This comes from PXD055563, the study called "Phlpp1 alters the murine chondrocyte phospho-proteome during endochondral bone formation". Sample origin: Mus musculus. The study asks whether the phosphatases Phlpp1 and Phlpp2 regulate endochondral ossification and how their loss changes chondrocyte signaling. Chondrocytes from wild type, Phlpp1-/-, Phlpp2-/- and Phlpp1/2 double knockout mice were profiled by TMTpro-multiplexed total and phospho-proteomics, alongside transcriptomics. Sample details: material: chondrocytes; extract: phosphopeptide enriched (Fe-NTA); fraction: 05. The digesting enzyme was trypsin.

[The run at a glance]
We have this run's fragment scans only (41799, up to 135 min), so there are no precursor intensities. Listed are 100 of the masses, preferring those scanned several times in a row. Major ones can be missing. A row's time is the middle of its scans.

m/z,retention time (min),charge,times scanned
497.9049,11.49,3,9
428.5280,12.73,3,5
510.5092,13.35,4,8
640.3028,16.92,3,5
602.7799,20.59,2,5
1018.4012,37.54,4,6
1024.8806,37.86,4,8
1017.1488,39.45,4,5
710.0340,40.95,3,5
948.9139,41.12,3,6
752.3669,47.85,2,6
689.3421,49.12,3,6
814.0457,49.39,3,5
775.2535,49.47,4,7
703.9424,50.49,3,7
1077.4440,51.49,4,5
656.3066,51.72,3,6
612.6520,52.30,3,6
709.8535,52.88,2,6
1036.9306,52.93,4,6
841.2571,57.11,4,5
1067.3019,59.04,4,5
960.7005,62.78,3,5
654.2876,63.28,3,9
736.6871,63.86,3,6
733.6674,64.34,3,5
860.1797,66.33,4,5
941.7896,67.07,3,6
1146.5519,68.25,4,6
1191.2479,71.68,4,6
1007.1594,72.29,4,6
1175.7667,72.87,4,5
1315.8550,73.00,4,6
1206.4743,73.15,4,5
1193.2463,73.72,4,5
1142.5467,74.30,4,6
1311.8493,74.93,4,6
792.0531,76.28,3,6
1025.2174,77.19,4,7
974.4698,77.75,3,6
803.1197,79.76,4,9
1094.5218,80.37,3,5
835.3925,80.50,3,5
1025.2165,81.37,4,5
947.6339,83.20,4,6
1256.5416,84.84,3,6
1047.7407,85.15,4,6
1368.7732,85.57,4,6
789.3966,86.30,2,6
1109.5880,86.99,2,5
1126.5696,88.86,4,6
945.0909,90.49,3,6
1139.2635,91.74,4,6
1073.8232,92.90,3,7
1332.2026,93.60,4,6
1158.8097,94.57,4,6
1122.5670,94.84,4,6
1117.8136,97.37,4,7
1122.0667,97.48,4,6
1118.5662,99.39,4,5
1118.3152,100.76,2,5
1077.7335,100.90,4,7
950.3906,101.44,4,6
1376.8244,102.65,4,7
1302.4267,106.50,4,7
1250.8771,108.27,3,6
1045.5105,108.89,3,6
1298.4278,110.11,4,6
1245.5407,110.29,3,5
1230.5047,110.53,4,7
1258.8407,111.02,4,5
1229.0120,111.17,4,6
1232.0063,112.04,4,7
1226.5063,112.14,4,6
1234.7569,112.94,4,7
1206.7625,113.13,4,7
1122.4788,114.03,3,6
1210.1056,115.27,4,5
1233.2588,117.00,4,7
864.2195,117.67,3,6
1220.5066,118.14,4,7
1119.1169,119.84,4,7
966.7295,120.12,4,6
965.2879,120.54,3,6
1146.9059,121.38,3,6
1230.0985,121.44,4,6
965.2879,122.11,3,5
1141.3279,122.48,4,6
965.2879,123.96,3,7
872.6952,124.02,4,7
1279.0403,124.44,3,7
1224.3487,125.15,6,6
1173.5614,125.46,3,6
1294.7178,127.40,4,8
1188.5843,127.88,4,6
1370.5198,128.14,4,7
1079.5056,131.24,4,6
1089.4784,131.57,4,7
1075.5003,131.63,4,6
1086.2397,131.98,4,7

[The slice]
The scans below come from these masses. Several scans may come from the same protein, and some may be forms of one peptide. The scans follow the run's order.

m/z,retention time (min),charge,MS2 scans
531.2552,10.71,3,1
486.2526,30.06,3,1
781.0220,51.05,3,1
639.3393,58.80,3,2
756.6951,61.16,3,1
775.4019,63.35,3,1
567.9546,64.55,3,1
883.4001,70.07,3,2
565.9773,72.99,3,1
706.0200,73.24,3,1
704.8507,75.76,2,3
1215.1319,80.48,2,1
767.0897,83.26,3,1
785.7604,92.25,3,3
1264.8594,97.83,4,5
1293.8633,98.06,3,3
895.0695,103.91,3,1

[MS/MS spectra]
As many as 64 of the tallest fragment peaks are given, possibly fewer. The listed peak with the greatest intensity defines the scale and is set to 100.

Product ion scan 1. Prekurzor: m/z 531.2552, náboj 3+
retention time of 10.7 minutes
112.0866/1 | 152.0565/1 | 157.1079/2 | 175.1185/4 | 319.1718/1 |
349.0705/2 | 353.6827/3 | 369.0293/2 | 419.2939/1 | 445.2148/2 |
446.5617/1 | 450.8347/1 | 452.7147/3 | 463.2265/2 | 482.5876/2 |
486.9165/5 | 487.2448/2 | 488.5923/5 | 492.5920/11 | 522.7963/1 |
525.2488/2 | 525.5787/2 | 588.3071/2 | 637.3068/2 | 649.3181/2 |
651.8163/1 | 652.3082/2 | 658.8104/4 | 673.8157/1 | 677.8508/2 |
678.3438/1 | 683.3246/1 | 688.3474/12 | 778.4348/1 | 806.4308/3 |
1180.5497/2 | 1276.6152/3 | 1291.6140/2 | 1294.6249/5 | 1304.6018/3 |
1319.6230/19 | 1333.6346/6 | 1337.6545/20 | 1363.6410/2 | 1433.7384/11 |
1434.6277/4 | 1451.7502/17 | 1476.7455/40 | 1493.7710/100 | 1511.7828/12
Peak assignments:
mz,ion
175.1185,y1 +R
319.1718,y3 +SG
463.2265,y5 +GS
806.4308,b4
157.1079,y1-H2O
445.2148,y5-H2O
688.3474,y7-H3PO4
452.7147,y9-H3PO4^2
588.3071,b8-H3PO4^2
778.4348,a4
525.2488,prec-H2O^3
525.5787,prec-NH3^3
112.0866,R-NH3 immonium
Peptide call: [TMTpro]-RESES[Phospho]RGSSGR [0.65]; [TMTpro]-RESESRGS[Phospho]SGR [0.15]; another sequence or form [0.20]
Source protein: Ubiquitin carboxyl-terminal hydrolase 39 (Usp39, Q3TIX9)

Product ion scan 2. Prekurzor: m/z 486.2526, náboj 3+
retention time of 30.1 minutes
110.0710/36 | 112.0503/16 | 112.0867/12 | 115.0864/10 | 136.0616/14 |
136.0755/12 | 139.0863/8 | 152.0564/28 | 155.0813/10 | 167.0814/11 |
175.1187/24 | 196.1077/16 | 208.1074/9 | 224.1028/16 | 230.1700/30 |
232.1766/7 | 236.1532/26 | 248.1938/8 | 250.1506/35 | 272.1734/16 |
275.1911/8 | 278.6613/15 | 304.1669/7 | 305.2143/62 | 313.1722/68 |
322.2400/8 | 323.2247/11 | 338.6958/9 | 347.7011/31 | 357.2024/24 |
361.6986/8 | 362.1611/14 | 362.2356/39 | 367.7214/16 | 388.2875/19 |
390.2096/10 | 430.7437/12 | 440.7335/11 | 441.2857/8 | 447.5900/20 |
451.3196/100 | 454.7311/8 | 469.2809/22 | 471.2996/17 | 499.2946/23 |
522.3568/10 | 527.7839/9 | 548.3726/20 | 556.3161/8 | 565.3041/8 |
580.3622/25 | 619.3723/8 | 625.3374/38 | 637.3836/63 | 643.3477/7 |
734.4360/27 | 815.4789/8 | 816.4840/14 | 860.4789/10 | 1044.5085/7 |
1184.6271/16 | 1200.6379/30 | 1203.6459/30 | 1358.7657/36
Peak assignments:
mz,ion
451.3196,y1 +K[TMTpro]
580.3622,y2 +E
637.3836,y3 +G
734.4360,y4 +P
367.7214,y4^2
362.2356,b1 +[TMTpro]-G
499.2946,b2 +H
250.1506,b2^2
556.3161,b3 +G
278.6613,b3^2
362.1611,b4^2 +S[Phospho]
619.3723,y3-H2O
860.4789,y6-H3PO4
430.7437,y6-H3PO4^2
625.3374,b4-H3PO4
313.1722,b4-H3PO4^2
361.6986,b5-H3PO4^2
390.2096,b6-H3PO4^2
454.7311,b7-H3PO4^2
471.2996,a2
155.0813,internal PG
110.0710,H immonium
305.2143,intact tag
Peptide call: [TMTpro]-GHGS[Phospho]PGEK[TMTpro] [0.99]
Source protein: NGFI-A-binding protein 2 (Nab2, Q61127)

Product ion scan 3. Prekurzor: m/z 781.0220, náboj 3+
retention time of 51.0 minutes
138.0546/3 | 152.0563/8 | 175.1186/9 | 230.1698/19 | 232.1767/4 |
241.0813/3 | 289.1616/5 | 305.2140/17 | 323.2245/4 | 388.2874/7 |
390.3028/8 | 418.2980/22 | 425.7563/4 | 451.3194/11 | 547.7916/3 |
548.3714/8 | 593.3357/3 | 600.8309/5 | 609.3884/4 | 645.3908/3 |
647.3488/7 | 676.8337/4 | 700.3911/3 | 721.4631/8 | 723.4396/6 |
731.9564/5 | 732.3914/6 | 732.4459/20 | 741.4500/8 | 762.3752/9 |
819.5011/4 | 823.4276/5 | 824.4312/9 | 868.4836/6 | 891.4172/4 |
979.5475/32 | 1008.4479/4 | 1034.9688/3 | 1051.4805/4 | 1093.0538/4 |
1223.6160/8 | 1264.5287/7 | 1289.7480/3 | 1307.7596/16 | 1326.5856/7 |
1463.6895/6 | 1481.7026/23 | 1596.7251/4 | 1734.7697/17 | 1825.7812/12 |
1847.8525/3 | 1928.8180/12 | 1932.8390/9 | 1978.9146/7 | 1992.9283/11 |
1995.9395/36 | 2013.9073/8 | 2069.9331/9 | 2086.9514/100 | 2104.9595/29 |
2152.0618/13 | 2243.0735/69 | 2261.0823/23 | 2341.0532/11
Peak assignments:
mz,ion
175.1186,y1 +R
289.1616,y3 +GG
721.4631,y4 +K[TMTpro]
425.7563,y5^2 +E
979.5475,y6 +E
547.7916,y7^2 +D
1223.6160,y8 +E
676.8337,y9^2 +E
1481.7026,y10 +E
1596.7251,y11 +D
418.2980,b1 +[TMTpro]-I
1463.6895,y10-H2O
1825.7812,y13-H3PO4
647.3488,b3-H3PO4
762.3752,b4-H3PO4
891.4172,b5-H3PO4
1264.5287,b8-H3PO4
390.3028,a1
2341.0532,prec
305.2140,intact tag
Peptide call: [TMTpro]-IC[Carbamidomethyl]S[Phospho]DEEEDEEK[TMTpro]GGR [0.99]
Source protein: Ubinuclein-1 (Ubn1, Q4G0F8)

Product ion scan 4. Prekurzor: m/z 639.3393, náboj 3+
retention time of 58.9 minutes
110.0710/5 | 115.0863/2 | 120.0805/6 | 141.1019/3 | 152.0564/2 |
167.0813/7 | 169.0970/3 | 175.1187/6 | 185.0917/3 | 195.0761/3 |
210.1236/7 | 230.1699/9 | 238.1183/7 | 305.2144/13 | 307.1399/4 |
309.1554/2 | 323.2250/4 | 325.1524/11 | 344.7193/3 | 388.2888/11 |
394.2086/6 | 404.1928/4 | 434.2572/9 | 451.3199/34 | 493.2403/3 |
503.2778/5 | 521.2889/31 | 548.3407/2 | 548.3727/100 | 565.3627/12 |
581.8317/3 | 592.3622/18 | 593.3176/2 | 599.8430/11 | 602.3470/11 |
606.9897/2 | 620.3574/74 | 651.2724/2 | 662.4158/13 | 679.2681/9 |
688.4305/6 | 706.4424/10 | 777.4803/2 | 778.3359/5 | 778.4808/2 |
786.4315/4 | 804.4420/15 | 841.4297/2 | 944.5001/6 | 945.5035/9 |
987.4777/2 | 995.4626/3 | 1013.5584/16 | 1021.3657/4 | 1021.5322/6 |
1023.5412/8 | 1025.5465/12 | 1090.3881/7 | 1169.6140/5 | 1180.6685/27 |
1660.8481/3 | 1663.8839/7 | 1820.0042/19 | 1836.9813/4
Peak assignments:
mz,ion
451.3199,y1 +K[TMTpro]
548.3727,y2 +P
706.4424,y4 +GT
777.4803,y5 +A
434.2572,b1 +[TMTpro]-E
521.2889,b2 +S
620.3574,b3 +V
804.4420,b5 +PS
688.4305,y4-H2O
344.7193,y4-H2O^2
599.8430,y10-H3PO4^2
503.2778,b2-H2O
602.3470,b3-H2O
786.4315,b5-H2O
944.5001,b7-H3PO4
1169.6140,b10-H3PO4
592.3622,a3
141.1019,internal PA-CO
167.0813,internal PS-H2O
169.0970,internal PA
185.0917,internal PS
305.2144,intact tag
778.4808,y5 13C
Peptide call: [TMTpro]-ESVPSAS[Phospho]PAGTPK[TMTpro] [0.98]
Source protein: Vacuolar protein sorting 13D (Vps13d, B1ART2)

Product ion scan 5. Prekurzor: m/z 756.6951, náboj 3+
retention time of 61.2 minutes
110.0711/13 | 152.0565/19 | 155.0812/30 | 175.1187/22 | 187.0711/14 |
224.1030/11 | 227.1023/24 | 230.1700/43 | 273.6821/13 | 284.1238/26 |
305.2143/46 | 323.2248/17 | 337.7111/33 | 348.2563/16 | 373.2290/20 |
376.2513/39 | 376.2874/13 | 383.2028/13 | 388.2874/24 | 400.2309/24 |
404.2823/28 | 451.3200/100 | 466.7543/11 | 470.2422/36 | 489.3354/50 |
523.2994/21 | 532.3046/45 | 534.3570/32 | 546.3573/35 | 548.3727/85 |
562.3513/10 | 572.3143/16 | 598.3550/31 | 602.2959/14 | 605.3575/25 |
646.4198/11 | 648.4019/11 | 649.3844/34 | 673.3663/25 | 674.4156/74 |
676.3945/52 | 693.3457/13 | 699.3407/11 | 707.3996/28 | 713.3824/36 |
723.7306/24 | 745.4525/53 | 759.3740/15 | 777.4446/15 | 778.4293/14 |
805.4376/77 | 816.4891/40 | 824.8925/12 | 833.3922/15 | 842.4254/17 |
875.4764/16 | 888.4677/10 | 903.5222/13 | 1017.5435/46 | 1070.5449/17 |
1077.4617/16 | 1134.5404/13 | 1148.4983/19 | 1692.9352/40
Peak assignments:
mz,ion
451.3200,y1 +K[TMTpro]
598.3550,y2 +M[Oxidation]
713.3824,y3 +D
842.4254,y4 +E
470.2422,y5^2 +P
376.2513,b1 +[TMTpro]-A
489.3354,b2 +L
546.3573,b3 +G
674.4156,b4 +Q
745.4525,b5 +A
816.4891,b6 +A
903.5222,b7 +S
534.3570,y2-CH4SO
649.3844,y3-CH4SO
778.4293,y4-CH4SO
875.4764,y5-CH4SO
348.2563,a1
646.4198,a4
1134.5404,prec^2
284.1238,internal GPE
305.2143,intact tag
Peptide call: [TMTpro]-ALGQAASDS[Phospho]SGPEDM[Oxidation]K[TMTpro] [0.65]; [TMTpro]-ALGQAASDSS[Phospho]GPEDM[Oxidation]K[TMTpro] [0.30]
Source protein: BOS complex subunit NOMO1 (Nomo1, Q6GQT9)

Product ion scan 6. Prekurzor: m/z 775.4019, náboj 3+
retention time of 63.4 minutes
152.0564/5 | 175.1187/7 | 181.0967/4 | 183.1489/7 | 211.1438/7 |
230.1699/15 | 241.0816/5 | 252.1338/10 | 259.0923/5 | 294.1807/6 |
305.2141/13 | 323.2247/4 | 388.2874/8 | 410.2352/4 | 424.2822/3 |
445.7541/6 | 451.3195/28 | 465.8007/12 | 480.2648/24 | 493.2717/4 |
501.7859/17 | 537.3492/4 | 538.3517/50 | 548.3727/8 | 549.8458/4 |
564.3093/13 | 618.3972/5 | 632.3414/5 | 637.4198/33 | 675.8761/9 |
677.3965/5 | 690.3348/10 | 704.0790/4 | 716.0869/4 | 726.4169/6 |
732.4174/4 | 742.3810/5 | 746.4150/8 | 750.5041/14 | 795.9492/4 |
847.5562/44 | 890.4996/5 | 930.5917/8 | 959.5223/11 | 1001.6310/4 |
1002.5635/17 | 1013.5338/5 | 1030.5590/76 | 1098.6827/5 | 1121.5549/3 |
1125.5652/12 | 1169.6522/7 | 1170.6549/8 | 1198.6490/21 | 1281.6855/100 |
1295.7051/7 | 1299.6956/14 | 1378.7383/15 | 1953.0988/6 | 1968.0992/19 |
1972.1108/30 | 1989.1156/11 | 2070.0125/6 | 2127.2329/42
Peak assignments:
mz,ion
451.3195,y1 +K[TMTpro]
538.3517,y2 +S
637.4198,y3 +V
750.5041,y4 +L
847.5562,y5 +P
424.2822,y5^2
410.2352,b4^2
890.4996,b5 +A
445.7541,b5^2
930.5917,y6-H3PO4
465.8007,y6-H3PO4^2
1001.6310,y7-H3PO4
1098.6827,y8-H3PO4
549.8458,y8-H3PO4^2
959.5223,b6-H3PO4
480.2648,b6-H3PO4^2
1030.5590,b7-H3PO4
564.3093,b8-H3PO4^2
1198.6490,b9-H3PO4
690.3348,b10-H3PO4^2
183.1489,internal PL-CO
211.1438,internal PL
305.2141,intact tag
Peptide call: [TMTpro]-REQTAS[Phospho]APAT[Phospho]PLVSK[TMTpro] [0.99]
Source protein: Cordon-bleu protein-like 1 (Cobll1, Q3UMF0)

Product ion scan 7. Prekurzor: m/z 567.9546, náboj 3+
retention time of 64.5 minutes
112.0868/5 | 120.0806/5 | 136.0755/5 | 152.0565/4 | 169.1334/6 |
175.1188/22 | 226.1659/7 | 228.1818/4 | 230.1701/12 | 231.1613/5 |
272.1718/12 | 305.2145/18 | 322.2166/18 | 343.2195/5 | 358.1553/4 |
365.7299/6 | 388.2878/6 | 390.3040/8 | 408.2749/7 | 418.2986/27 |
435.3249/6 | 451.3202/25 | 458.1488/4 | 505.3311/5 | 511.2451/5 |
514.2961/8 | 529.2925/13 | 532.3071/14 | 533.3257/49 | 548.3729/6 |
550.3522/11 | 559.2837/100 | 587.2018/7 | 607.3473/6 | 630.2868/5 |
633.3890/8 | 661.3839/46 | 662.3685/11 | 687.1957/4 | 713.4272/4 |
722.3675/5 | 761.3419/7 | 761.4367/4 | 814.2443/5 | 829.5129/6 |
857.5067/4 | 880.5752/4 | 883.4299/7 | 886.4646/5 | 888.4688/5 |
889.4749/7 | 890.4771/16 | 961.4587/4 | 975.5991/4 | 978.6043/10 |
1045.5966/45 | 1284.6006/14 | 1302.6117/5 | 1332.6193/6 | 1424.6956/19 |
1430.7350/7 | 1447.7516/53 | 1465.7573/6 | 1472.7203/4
Peak assignments:
mz,ion
175.1188,y1 +R
559.2837,y5
761.3419,y7 +SD
961.4587,y9 +SL
231.1613,b1^2 +[TMTpro]-R
322.2166,b3-H3PO4^2
365.7299,b4-H3PO4^2
1045.5966,b7-H3PO4
607.3473,b9-H3PO4^2
112.0868,R-NH3 immonium
305.2145,intact tag
Peptide call: [TMTpro]-RLS[Phospho]SLSDPASER [0.98]
Source protein: Isoform 2 of Sorbin and SH3 domain-containing protein 1 (Sorbs1, Q62417-2) (or a close relative)

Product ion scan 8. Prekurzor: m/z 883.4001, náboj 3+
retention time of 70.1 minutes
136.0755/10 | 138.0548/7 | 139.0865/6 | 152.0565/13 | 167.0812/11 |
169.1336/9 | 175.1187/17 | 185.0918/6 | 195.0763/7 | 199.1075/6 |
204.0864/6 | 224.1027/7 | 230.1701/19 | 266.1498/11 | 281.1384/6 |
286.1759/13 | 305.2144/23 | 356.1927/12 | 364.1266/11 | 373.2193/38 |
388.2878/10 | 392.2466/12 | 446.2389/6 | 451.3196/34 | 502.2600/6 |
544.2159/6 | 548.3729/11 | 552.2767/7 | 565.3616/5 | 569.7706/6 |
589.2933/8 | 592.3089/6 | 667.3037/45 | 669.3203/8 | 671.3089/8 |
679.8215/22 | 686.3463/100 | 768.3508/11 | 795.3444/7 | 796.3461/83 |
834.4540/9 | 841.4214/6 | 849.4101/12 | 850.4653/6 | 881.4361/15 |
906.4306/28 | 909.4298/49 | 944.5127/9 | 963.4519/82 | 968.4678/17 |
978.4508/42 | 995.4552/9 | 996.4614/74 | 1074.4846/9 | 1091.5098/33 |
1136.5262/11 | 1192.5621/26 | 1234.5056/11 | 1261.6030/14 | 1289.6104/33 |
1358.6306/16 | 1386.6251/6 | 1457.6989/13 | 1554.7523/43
Peak assignments:
mz,ion
175.1187,y1 +R
373.2193,y3 +PT
502.2600,y4 +E
589.2933,y5 +S
686.3463,y6 +P
849.4101,y7 +Y
906.4306,y8 +G
963.4519,y9 +G
1091.5098,y10 +Q
1289.6104,y12 +PT
392.2466,b1 +[TMTpro]-S
552.2767,b2 +C[Carbamidomethyl]
667.3037,b3 +D
796.3461,b4 +E
909.4298,b5 +L
996.4614,b6 +S
356.1927,y3-NH3
669.3203,y6-NH3
1074.4846,y10-NH3
1358.6306,y13-H3PO4
679.8215,y13-H3PO4^2
1457.6989,y14-H3PO4
1554.7523,y15-H3PO4
978.4508,b6-H2O
1261.6030,b9-H3PO4
768.3508,a4
881.4361,a5
968.4678,a6
167.0812,internal SP-H2O
185.0918,internal SP
199.1075,internal PT
364.1266,internal PVS[Phospho]
136.0755,Y immonium
305.2144,intact tag
Peptide call: [TMTpro]-SC[Carbamidomethyl]DELSPVS[Phospho]PTQGGYPSEPTR [0.99]
Source protein: Protein TANC2 (Tanc2, A2A690)

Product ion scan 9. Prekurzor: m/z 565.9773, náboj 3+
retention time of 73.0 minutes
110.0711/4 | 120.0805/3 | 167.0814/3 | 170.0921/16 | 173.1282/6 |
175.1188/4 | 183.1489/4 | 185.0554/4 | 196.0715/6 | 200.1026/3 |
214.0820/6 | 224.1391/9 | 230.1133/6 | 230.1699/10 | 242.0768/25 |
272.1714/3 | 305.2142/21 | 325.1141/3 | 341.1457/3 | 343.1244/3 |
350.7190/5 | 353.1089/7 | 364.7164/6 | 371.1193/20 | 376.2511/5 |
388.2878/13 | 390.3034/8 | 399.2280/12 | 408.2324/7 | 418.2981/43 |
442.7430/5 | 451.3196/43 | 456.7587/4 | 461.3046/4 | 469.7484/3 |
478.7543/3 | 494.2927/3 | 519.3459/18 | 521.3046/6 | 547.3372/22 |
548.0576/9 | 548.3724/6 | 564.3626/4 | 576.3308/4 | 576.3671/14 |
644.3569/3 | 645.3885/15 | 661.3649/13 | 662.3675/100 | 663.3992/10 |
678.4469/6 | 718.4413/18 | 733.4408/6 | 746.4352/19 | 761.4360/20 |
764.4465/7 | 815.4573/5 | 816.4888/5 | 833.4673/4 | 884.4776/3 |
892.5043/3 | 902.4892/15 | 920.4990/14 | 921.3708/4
Peak assignments:
mz,ion
451.3196,y1 +K[TMTpro]
678.4469,y3 +LN
418.2981,b1 +[TMTpro]-L
519.3459,b2 +T
576.3671,b3 +G
663.3992,b4 +S
764.4465,b5 +T
645.3885,b4-H2O
746.4352,b5-H2O
833.4673,b6-H2O
920.4990,b7-H3PO4
390.3034,a1
548.3724,a3
305.2142,intact tag
Peptide call: [TMTpro]-LTGSTSS[Phospho]LNK[TMTpro] [0.55]; [TMTpro]-LTGSTS[Phospho]SLNK[TMTpro] [0.40]
Source protein: Exocyst complex component 1 (Exoc1, Q8R3S6)

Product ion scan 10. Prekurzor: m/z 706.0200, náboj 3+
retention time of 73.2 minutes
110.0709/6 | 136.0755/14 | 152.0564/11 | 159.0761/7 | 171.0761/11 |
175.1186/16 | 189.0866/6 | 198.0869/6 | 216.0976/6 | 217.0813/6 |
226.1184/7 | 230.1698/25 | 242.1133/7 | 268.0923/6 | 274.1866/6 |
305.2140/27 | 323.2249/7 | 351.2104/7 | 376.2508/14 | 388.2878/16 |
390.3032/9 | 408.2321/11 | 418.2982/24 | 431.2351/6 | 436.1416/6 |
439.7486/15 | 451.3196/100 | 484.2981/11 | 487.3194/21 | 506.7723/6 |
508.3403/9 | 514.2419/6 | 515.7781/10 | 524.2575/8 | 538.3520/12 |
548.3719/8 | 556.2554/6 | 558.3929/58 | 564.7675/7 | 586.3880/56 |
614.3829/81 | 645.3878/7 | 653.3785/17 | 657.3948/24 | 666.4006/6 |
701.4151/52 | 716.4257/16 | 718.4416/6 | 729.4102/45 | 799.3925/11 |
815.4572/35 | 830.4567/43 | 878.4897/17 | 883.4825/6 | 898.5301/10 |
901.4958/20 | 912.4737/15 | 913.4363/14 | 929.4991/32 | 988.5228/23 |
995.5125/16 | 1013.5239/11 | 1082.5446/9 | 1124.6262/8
Peak assignments:
mz,ion
451.3196,y1 +K[TMTpro]
614.3829,y2 +Y
729.4102,y3 +D
830.4567,y4 +T
901.4958,y5 +A
988.5228,y6 +S
418.2982,b1 +[TMTpro]-L
799.3925,b4 +S[Phospho]VD
913.4363,b5 +N
883.4825,y5-H2O
487.3194,b2-H3PO4
586.3880,b3-H3PO4
701.4151,b4-H3PO4
815.4572,b5-H3PO4
929.4991,b6-H3PO4
390.3032,a1
159.0761,internal SA
171.0761,internal TS-H2O
189.0866,internal TS
198.0869,internal NT-H2O
216.0976,internal NT
217.0813,internal TD
136.0755,Y immonium
305.2140,intact tag
Peptide call: [TMTpro]-LS[Phospho]VDNNTSATDYK[TMTpro] [0.99]
Source protein: Supervillin (Svil, Q8K4L3)

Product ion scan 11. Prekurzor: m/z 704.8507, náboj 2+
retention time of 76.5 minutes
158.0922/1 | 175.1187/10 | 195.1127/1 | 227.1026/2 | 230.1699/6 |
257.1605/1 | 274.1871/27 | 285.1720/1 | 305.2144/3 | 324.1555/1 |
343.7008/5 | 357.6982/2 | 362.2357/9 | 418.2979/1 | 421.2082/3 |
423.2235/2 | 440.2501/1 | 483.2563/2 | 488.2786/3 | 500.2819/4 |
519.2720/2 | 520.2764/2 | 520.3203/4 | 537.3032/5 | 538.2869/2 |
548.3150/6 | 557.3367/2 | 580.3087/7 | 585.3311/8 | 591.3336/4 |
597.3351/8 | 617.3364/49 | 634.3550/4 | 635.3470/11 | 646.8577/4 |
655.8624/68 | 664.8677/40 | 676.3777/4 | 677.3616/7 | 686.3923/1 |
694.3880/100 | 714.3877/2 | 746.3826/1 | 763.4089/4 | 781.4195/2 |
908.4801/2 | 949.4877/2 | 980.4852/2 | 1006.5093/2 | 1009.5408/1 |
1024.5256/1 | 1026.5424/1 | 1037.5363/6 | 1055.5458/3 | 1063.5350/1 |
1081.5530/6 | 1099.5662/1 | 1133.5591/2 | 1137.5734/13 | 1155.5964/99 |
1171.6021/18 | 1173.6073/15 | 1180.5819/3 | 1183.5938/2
Peak assignments:
mz,ion
175.1187,y1 +R
274.1871,y2 +V
500.2819,y4 +PE
597.3351,y5 +P
694.3880,y6 +P
362.2357,b1 +[TMTpro]-G
548.3150,b2 +W
158.0922,y1-NH3
257.1605,y2-NH3
483.2563,y4-NH3
580.3087,y5-NH3
676.3777,y6-H2O
677.3616,y6-NH3
763.4089,y7-H3PO4
949.4877,y8-H3PO4
617.3364,b3-H3PO4
714.3877,b4-H3PO4
1037.5363,b7-H3PO4
520.3203,a2
655.8624,prec-H3PO4^2
195.1127,internal PP
227.1026,internal PE
324.1555,internal PPE
421.2082,internal PPPE
423.2235,internal PPEV
520.2764,internal PPPEV
305.2144,intact tag
Peptide call: [TMTpro]-GWS[Phospho]PPPEVR [0.99]
Source protein: Acetyl-coenzyme A synthetase, cytoplasmic (Acss2, Q9QXG4)

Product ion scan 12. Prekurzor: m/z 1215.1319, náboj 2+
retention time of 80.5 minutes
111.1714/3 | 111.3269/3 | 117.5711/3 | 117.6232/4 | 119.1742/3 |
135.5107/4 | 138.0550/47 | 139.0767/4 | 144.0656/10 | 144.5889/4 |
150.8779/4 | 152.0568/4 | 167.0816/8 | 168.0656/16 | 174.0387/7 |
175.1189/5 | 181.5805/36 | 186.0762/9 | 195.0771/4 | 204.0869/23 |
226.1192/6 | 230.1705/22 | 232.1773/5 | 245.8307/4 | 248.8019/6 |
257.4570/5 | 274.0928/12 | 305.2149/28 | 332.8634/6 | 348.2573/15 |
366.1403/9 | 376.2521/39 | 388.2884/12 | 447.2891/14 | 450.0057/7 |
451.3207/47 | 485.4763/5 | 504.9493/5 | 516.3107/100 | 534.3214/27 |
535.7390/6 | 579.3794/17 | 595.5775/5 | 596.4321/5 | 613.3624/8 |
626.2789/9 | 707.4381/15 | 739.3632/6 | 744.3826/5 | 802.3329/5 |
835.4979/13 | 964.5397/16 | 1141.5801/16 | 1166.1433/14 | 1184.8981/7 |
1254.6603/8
Peak assignments:
mz,ion
451.3207,y1 +K[TMTpro]
579.3794,y2 +Q
707.4381,y3 +Q
835.4979,y4 +Q
964.5397,y5 +E
376.2521,b1 +[TMTpro]-A
447.2891,b2 +A
534.3214,b3 +S
516.3107,b3-H2O
613.3624,b4-H2O
1141.5801,b10-H3PO4
1254.6603,b11-H3PO4
348.2573,a1
1166.1433,prec-H3PO4^2
305.2149,intact tag
Peptide call: [TMTpro]-AASPPAS[Phospho]ASDLIEQQQK[TMTpro] [0.45]; [TMTpro]-AAS[Phospho]PPASASDLIEQQQK[TMTpro] [0.25]; [TMTpro]-AASPPASAS[Phospho]DLIEQQQK[TMTpro] [0.25]
Source protein: Striatin-interacting protein 1 (Strip1, Q8C079)

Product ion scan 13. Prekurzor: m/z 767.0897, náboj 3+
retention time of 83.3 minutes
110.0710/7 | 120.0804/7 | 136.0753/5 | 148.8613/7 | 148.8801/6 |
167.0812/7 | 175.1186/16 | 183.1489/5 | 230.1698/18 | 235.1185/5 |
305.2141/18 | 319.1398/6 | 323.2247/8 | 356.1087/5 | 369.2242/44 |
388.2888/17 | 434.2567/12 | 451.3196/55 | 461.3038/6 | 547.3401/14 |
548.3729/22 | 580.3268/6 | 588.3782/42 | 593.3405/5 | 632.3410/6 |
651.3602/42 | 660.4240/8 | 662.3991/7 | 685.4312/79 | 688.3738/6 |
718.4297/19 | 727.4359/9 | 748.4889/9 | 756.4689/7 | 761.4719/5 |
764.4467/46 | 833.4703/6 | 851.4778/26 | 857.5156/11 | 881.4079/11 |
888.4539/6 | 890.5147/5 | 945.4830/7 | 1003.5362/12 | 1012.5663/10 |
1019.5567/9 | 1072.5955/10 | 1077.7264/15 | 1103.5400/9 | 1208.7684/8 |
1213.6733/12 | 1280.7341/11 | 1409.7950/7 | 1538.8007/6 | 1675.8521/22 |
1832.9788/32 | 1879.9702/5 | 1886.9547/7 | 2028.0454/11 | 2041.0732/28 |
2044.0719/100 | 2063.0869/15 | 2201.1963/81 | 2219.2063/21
Peak assignments:
mz,ion
451.3196,y1 +K[TMTpro]
588.3782,y2 +H
685.4312,y3 +P
756.4689,y4 +A
857.5156,y5 +T
580.3268,b3 +[TMTpro]-SST
651.3602,b4 +A
764.4467,b5 +I
851.4778,b6 +S
833.4703,b6-H2O
110.0710,H immonium
305.2141,intact tag
Peptide call: [TMTpro]-SSTAISTS[Phospho]PLLTAPHK[TMTpro] [0.90]; [TMTpro]-SSTAIST[Phospho]SPLLTAPHK[TMTpro] [0.05]
Source protein: Cyclic AMP-responsive element-binding protein 3-like protein 1 (Creb3l1, Q9Z125)

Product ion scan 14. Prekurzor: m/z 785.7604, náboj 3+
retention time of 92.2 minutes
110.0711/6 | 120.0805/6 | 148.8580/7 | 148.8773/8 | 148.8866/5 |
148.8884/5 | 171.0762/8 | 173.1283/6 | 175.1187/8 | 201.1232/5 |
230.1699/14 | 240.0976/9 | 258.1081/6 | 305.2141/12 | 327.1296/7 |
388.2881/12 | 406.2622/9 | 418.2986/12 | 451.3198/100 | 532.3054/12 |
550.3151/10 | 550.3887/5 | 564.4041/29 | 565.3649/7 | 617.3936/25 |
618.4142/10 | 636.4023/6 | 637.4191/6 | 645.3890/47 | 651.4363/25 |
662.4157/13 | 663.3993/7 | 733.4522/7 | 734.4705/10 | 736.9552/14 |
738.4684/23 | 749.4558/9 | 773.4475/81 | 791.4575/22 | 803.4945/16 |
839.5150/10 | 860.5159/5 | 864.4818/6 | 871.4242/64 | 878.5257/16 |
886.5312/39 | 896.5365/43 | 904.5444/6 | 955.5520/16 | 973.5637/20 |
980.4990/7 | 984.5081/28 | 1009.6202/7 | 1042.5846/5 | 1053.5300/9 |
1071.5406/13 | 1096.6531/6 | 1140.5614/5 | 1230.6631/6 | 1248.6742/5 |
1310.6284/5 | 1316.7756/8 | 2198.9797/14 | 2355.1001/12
Peak assignments:
mz,ion
451.3198,y1 +K[TMTpro]
564.4041,y2 +L
651.4363,y3 +S
738.4684,y4 +S
839.5150,y5 +T
896.5365,y6 +G
1009.6202,y7 +I
1096.6531,y8 +S
406.2622,b1 +[TMTpro]-T
871.4242,b5
984.5081,b6 +L
1071.5406,b7 +S
878.5257,y6-H2O
532.3054,b3-H3PO4
645.3890,b4-H3PO4
773.4475,b5-H3PO4
886.5312,b6-H3PO4
973.5637,b7-H3PO4
1053.5300,b7-H2O
1140.5614,b8-H2O
1248.6742,b10-H3PO4
173.1283,internal LS-CO
201.1232,internal LS
305.2141,intact tag
Peptide call: [TMTpro]-TGS[Phospho]LQLSSTSIGTSSLK[TMTpro] [0.98]
Source protein: Cordon-bleu protein-like 1 (Cobll1, Q3UMF0)

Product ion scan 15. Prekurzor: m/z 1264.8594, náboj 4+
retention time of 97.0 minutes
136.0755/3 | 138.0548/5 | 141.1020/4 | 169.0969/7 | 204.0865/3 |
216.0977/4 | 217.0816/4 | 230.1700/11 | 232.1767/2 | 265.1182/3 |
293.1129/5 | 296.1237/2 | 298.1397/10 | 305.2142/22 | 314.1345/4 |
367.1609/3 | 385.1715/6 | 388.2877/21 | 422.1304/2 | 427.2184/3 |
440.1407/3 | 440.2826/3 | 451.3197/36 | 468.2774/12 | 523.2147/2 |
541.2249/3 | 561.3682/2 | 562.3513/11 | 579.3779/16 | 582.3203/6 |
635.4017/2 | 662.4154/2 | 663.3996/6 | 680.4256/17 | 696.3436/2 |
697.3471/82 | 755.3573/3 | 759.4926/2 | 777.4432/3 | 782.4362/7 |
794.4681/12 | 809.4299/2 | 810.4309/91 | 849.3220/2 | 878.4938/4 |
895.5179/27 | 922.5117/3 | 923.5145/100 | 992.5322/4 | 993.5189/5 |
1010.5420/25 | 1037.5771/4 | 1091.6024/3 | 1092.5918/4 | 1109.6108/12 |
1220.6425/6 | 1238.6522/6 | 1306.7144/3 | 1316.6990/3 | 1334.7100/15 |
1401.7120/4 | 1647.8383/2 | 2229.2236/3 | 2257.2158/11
Peak assignments:
mz,ion
451.3197,y1 +K[TMTpro]
579.3779,y2 +Q
680.4256,y3 +T
794.4681,y4 +N
895.5179,y5 +T
1010.5420,y6 +D
1109.6108,y7 +V
1238.6522,y8 +E
1401.7120,y9 +Y
468.2774,b1 +[TMTpro]-Y
582.3203,b2 +N
697.3471,b3 +D
810.4309,b4 +L
923.5145,b5 +I
1091.6024,b7 +PA
1220.6425,b8 +E
2257.2158,b15
561.3682,y2-H2O
562.3513,y2-NH3
662.4154,y3-H2O
663.3996,y3-NH3
777.4432,y4-NH3
878.4938,y5-NH3
992.5322,y6-H2O
993.5189,y6-NH3
1092.5918,y7-NH3
440.2826,a1
782.4362,a4
2229.2236,a15
141.1020,internal PA-CO
169.0969,internal PA
216.0977,internal SQ
217.0816,internal ES
265.1182,internal EY-CO
293.1129,internal EY
298.1397,internal PAE
385.1715,internal PAES
136.0755,Y immonium
305.2142,intact tag
Peptide call: [TMTpro]-YNDLIPAESSSLTEK[TMTpro]PS[Phospho]EISDSQGSDSEYEVDTNTQK[TMTpro] [0.20]; [TMTpro]-YNDLIPAESSSLTEK[TMTpro]PSEISDS[Phospho]QGSDSEYEVDTNTQK[TMTpro] [0.15]; [TMTpro]-YNDLIPAESSSLTEK[TMTpro]PSEIS[Phospho]DSQGSDSEYEVDTNTQK[TMTpro] [0.15]; [TMTpro]-YNDLIPAESSSLTEK[TMTpro]PSEISDSQGS[Phospho]DSEYEVDTNTQK[TMTpro] [0.15]; another sequence or form [0.35]
Source protein: Protein sidekick-2 (Sdk2, Q6V4S5), if the peptide is right

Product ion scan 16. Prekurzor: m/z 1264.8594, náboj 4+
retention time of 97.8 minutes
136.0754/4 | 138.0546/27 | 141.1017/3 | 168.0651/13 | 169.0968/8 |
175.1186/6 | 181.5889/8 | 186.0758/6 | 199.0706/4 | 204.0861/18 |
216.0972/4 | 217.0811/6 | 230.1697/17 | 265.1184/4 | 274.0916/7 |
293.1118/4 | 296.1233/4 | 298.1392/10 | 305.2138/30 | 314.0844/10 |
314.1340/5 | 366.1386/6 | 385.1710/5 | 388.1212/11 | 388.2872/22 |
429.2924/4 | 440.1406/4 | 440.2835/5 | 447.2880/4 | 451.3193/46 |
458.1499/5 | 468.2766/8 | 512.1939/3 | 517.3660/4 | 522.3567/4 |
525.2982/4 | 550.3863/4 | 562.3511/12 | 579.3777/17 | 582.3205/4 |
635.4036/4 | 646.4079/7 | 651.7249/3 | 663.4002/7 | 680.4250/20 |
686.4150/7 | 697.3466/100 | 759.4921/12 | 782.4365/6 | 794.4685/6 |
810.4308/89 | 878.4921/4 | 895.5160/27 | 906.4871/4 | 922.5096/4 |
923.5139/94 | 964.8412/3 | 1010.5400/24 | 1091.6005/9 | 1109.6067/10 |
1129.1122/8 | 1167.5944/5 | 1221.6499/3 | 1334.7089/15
Peak assignments:
mz,ion
451.3193,y1 +K[TMTpro]
579.3777,y2 +Q
680.4250,y3 +T
794.4685,y4 +N
895.5160,y5 +T
1010.5400,y6 +D
1109.6067,y7 +V
468.2766,b1 +[TMTpro]-Y
582.3205,b2 +N
697.3466,b3 +D
810.4308,b4 +L
923.5139,b5 +I
1091.6005,b7 +PA
1129.1122,b15^2
562.3511,y2-NH3
663.4002,y3-NH3
878.4921,y5-NH3
906.4871,b5-NH3
440.2835,a1
782.4365,a4
141.1017,internal PA-CO
169.0968,internal PA
199.0706,internal ES-H2O
216.0972,internal TN
217.0811,internal ES
265.1184,internal EY-CO
293.1118,internal EY
296.1233,internal PSE-H2O
298.1392,internal PAE
314.1340,internal PSE
385.1710,internal PAES
136.0754,Y immonium
305.2138,intact tag
Peptide call: [TMTpro]-YNDLIPAESSSLTEK[TMTpro]PSEISDS[Phospho]QGSDSEYEVDTNTQK[TMTpro] [0.15]; [TMTpro]-YNDLIPAESSSLTEK[TMTpro]PSEIS[Phospho]DSQGSDSEYEVDTNTQK[TMTpro] [0.15]; [TMTpro]-YNDLIPAESSSLTEK[TMTpro]PSEISDSQGSDS[Phospho]EYEVDTNTQK[TMTpro] [0.15]; [TMTpro]-YNDLIPAESSSLTEK[TMTpro]PSEISDSQGS[Phospho]DSEYEVDTNTQK[TMTpro] [0.15]; another sequence or form [0.40]
Source protein: Protein sidekick-2 (Sdk2, Q6V4S5), if the peptide is right

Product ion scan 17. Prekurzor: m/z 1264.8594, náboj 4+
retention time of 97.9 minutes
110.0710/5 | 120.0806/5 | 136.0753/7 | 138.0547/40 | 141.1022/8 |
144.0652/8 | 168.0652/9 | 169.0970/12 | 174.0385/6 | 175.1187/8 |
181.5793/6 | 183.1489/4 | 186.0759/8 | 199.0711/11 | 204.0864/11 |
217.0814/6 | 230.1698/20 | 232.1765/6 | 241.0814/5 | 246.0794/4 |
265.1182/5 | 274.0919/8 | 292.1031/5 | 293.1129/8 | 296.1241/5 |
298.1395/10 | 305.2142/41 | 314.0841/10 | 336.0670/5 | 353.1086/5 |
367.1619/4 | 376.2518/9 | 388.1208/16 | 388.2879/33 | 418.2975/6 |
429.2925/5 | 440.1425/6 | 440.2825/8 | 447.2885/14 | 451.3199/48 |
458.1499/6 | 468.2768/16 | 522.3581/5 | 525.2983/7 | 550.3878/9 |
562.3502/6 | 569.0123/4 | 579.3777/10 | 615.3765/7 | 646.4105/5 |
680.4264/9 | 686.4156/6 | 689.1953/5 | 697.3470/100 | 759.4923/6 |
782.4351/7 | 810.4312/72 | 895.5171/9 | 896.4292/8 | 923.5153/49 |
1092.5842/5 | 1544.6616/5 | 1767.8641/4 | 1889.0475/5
Peak assignments:
mz,ion
451.3199,y1 +K[TMTpro]
579.3777,y2 +Q
680.4264,y3 +T
895.5171,y5 +TN
468.2768,b1 +[TMTpro]-Y
697.3470,b3 +ND
810.4312,b4 +L
923.5153,b5 +I
562.3502,y2-NH3
1092.5842,y7-NH3
440.2825,a1
782.4351,a4
141.1022,internal PA-CO
169.0970,internal PA
199.0711,internal SE-H2O
217.0814,internal SE
265.1182,internal EY-CO
293.1129,internal EY
298.1395,internal PAE
136.0753,Y immonium
305.2142,intact tag
Peptide call: [TMTpro]-YNDLIPAES[Phospho]SSLTEK[TMTpro]PSEISDSQGSDSEYEVDTNTQK[TMTpro] [0.10]; [TMTpro]-YNDLIPAESS[Phospho]SLTEK[TMTpro]PSEISDSQGSDSEYEVDTNTQK[TMTpro] [0.05]; [TMTpro]-YNDLIPAESSSLTEK[TMTpro]PSEIS[Phospho]DSQGSDSEYEVDTNTQK[TMTpro] [0.05]; [TMTpro]-YNDLIPAESSS[Phospho]LTEK[TMTpro]PSEISDSQGSDSEYEVDTNTQK[TMTpro] [0.05]; another sequence or form [0.75]
Source protein: Protein sidekick-2 (Sdk2, Q6V4S5), if the peptide is right

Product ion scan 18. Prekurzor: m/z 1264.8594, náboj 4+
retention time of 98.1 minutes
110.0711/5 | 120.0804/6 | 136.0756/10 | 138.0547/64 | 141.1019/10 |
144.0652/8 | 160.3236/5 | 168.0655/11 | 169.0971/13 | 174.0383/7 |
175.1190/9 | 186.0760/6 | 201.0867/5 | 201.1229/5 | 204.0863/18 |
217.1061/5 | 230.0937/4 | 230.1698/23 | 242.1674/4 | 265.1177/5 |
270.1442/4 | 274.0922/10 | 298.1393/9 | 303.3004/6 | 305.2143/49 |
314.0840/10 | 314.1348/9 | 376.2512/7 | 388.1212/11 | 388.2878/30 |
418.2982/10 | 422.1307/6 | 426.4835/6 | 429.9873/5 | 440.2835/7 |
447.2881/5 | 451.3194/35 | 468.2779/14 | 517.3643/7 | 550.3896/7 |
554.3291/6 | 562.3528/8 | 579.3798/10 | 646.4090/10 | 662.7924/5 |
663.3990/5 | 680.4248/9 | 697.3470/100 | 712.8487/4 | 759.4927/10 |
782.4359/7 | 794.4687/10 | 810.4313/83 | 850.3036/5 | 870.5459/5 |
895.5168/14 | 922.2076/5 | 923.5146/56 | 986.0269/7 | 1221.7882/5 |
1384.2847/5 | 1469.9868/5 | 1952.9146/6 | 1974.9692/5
Peak assignments:
mz,ion
451.3194,y1 +K[TMTpro]
579.3798,y2 +Q
680.4248,y3 +T
794.4687,y4 +N
895.5168,y5 +T
468.2779,b1 +[TMTpro]-Y
697.3470,b3 +ND
810.4313,b4 +L
923.5146,b5 +I
562.3528,y2-NH3
663.3990,y3-NH3
1974.9692,b31-H3PO4^2
440.2835,a1
554.3291,a2
782.4359,a4
141.1019,internal PA-CO
169.0971,internal PA
201.0867,internal AE
201.1229,internal SL
298.1393,internal PAE
314.1348,internal PSE
136.0756,Y immonium
305.2143,intact tag
Peptide call: [TMTpro]-YNDLIPAES[Phospho]SSLTEK[TMTpro]PSEISDSQGSDSEYEVDTNTQK[TMTpro] [0.15]; [TMTpro]-YNDLIPAESSSLTEK[TMTpro]PSEIS[Phospho]DSQGSDSEYEVDTNTQK[TMTpro] [0.10]; [TMTpro]-YNDLIPAESS[Phospho]SLTEK[TMTpro]PSEISDSQGSDSEYEVDTNTQK[TMTpro] [0.10]; [TMTpro]-YNDLIPAESSSLTEK[TMTpro]PSEISDS[Phospho]QGSDSEYEVDTNTQK[TMTpro] [0.10]; another sequence or form [0.55]
Source protein: Protein sidekick-2 (Sdk2, Q6V4S5), if the peptide is right

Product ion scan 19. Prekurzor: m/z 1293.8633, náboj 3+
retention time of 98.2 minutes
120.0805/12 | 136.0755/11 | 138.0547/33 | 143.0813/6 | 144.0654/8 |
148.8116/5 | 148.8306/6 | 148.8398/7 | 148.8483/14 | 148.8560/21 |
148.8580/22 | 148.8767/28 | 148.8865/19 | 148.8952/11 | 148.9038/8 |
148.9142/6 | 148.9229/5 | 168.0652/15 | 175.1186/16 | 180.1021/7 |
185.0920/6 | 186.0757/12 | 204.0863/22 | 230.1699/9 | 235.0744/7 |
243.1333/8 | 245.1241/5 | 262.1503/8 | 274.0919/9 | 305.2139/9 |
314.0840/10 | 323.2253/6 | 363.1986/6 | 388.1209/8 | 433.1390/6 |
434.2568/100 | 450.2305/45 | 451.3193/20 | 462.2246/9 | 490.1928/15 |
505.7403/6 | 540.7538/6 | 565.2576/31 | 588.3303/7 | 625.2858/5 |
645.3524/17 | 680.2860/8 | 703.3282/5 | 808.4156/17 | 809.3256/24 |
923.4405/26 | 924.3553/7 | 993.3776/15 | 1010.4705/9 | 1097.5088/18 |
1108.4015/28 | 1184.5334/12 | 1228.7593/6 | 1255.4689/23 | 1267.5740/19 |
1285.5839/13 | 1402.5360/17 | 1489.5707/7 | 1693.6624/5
Peak assignments:
mz,ion
175.1186,y1 +R
262.1503,y2 +S
363.1986,y3 +T
450.2305,y4 +S
565.2576,y5 +D
680.2860,y6 +D
809.3256,y7 +E
924.3553,y8 +D
434.2568,b1 +[TMTpro]-E
588.3303,b3 +PG
645.3524,b4 +G
808.4156,b5 +Y
923.4405,b6 +D
1010.4705,b7 +S
1097.5088,b8 +S
1184.5334,b9 +S
1285.5839,b10 +T
245.1241,y2-NH3
993.3776,y9-H3PO4
1108.4015,y10-H3PO4
1255.4689,y11-H3PO4
1402.5360,y12-H3PO4
1489.5707,y13-H3PO4
1267.5740,b10-H2O
235.0744,internal M[Oxidation]S
243.1333,internal EL
490.1928,internal PGGYD
120.0805,F immonium
136.0755,Y immonium
305.2139,intact tag
Peptide call: [TMTpro]-EPGGYDSSSTLM[Oxidation]SSELETTSFFDS[Phospho]DEDDSTSR [0.99]
Source protein: Segment polarity protein dishevelled homolog DVL-3 (Dvl3, Q61062)

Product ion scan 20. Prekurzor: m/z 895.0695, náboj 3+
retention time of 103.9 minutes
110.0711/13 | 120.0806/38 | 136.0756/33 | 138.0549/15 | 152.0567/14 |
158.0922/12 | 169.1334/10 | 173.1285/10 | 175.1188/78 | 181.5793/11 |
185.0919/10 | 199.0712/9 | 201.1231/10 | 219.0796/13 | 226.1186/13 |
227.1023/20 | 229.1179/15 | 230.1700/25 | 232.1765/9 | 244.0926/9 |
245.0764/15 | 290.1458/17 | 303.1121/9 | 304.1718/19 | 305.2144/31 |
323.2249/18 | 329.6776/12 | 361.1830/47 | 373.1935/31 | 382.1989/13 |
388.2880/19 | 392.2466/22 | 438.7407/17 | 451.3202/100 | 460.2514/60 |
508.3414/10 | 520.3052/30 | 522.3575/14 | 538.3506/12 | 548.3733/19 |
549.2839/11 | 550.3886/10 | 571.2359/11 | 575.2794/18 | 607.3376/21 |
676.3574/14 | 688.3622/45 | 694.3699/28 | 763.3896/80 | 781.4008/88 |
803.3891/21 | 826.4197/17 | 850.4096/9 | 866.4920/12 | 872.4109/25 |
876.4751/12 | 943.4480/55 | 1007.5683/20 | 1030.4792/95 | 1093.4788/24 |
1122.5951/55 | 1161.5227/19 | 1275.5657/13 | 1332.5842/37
Peak assignments:
mz,ion
175.1188,y1 +R
290.1458,y2 +D
361.1830,y3 +A
460.2514,y4 +V
575.2794,y5 +D
688.3622,y6 +L
803.3891,y7 +D
392.2466,b1 +[TMTpro]-S
520.3052,b2 +Q
607.3376,b3 +S
694.3699,b4 +S
781.4008,b5 +S
1007.5683,b7 +LL
1122.5951,b8 +D
158.0922,y1-NH3
872.4109,y8-H3PO4
943.4480,y9-H3PO4
1030.4792,y10-H3PO4
1161.5227,y11-H3PO4
1275.5657,y12-H3PO4
1332.5842,y13-H3PO4
676.3574,b4-H2O
763.3896,b5-H2O
876.4751,b6-H2O
173.1285,internal SL-CO
201.1231,internal SL
219.0796,internal MS
229.1179,internal LD
303.1121,internal MGN
305.2144,intact tag
Peptide call: [TMTpro]-SQSSSLLDMGNMSAS[Phospho]DLDVADR [0.99]
Source protein: Exocyst complex component 1 (Exoc1, Q8R3S6)

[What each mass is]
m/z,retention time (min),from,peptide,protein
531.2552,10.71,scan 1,[TMTpro]-RESES[Phospho]RGSSGR (site uncertain),Usp39
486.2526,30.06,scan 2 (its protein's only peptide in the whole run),[TMTpro]-GHGS[Phospho]PGEK[TMTpro],Nab2 (rests on one peptide)
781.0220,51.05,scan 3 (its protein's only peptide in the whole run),[TMTpro]-IC[Carbamidomethyl]S[Phospho]DEEEDEEK[TMTpro]GGR,Ubn1 (rests on one peptide)
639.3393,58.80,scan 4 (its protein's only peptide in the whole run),[TMTpro]-ESVPSAS[Phospho]PAGTPK[TMTpro],Vps13d (rests on one peptide)
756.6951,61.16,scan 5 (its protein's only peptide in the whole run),[TMTpro]-ALGQAASDS[Phospho]SGPEDM[Oxidation]K[TMTpro] (site uncertain),Nomo1 (rests on one peptide)
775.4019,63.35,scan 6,[TMTpro]-REQTAS[Phospho]APAT[Phospho]PLVSK[TMTpro],Cobll1
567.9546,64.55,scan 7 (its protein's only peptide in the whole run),[TMTpro]-RLS[Phospho]SLSDPASER,Sorbs1 (or a close relative) (rests on one peptide)
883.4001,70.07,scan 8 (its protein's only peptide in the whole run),[TMTpro]-SC[Carbamidomethyl]DELSPVS[Phospho]PTQGGYPSEPTR,Tanc2 (rests on one peptide)
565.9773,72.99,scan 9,[TMTpro]-LTGSTSS[Phospho]LNK[TMTpro] (site uncertain),Exoc1
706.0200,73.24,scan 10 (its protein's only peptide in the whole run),[TMTpro]-LS[Phospho]VDNNTSATDYK[TMTpro],Svil (rests on one peptide)
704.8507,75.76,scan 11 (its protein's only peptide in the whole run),[TMTpro]-GWS[Phospho]PPPEVR,Acss2 (rests on one peptide)
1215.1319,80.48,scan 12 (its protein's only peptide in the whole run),[TMTpro]-AASPPAS[Phospho]ASDLIEQQQK[TMTpro] (site uncertain),Strip1 (rests on one peptide)
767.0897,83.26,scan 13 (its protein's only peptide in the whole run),[TMTpro]-SSTAISTS[Phospho]PLLTAPHK[TMTpro] (site uncertain),Creb3l1 (rests on one peptide)
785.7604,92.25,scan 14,[TMTpro]-TGS[Phospho]LQLSSTSIGTSSLK[TMTpro],Cobll1
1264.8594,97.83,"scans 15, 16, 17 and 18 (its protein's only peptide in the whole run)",[TMTpro]-YNDLIPAESSSLTEK[TMTpro]PS[Phospho]EISDSQGSDSEYEVDTNTQK[TMTpro] (only a guess),"Sdk2, if the peptide is right (rests on one peptide)"
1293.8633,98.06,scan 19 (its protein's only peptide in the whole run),[TMTpro]-EPGGYDSSSTLM[Oxidation]SSELETTSFFDS[Phospho]DEDDSTSR,Dvl3 (rests on one peptide)
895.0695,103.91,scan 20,[TMTpro]-SQSSSLLDMGNMSAS[Phospho]DLDVADR,Exoc1

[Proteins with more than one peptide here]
- Scans 6 and 14: 2 peptides of Cordon-bleu protein-like 1 (Cobll1, Q3UMF0). These scans cover residues 295-309 and 382-398 of its 1273 residues.
- Scans 9 and 20: 2 peptides of Exocyst complex component 1 (Exoc1, Q8R3S6). These scans cover residues 467-476 and 487-508 of its 894 residues.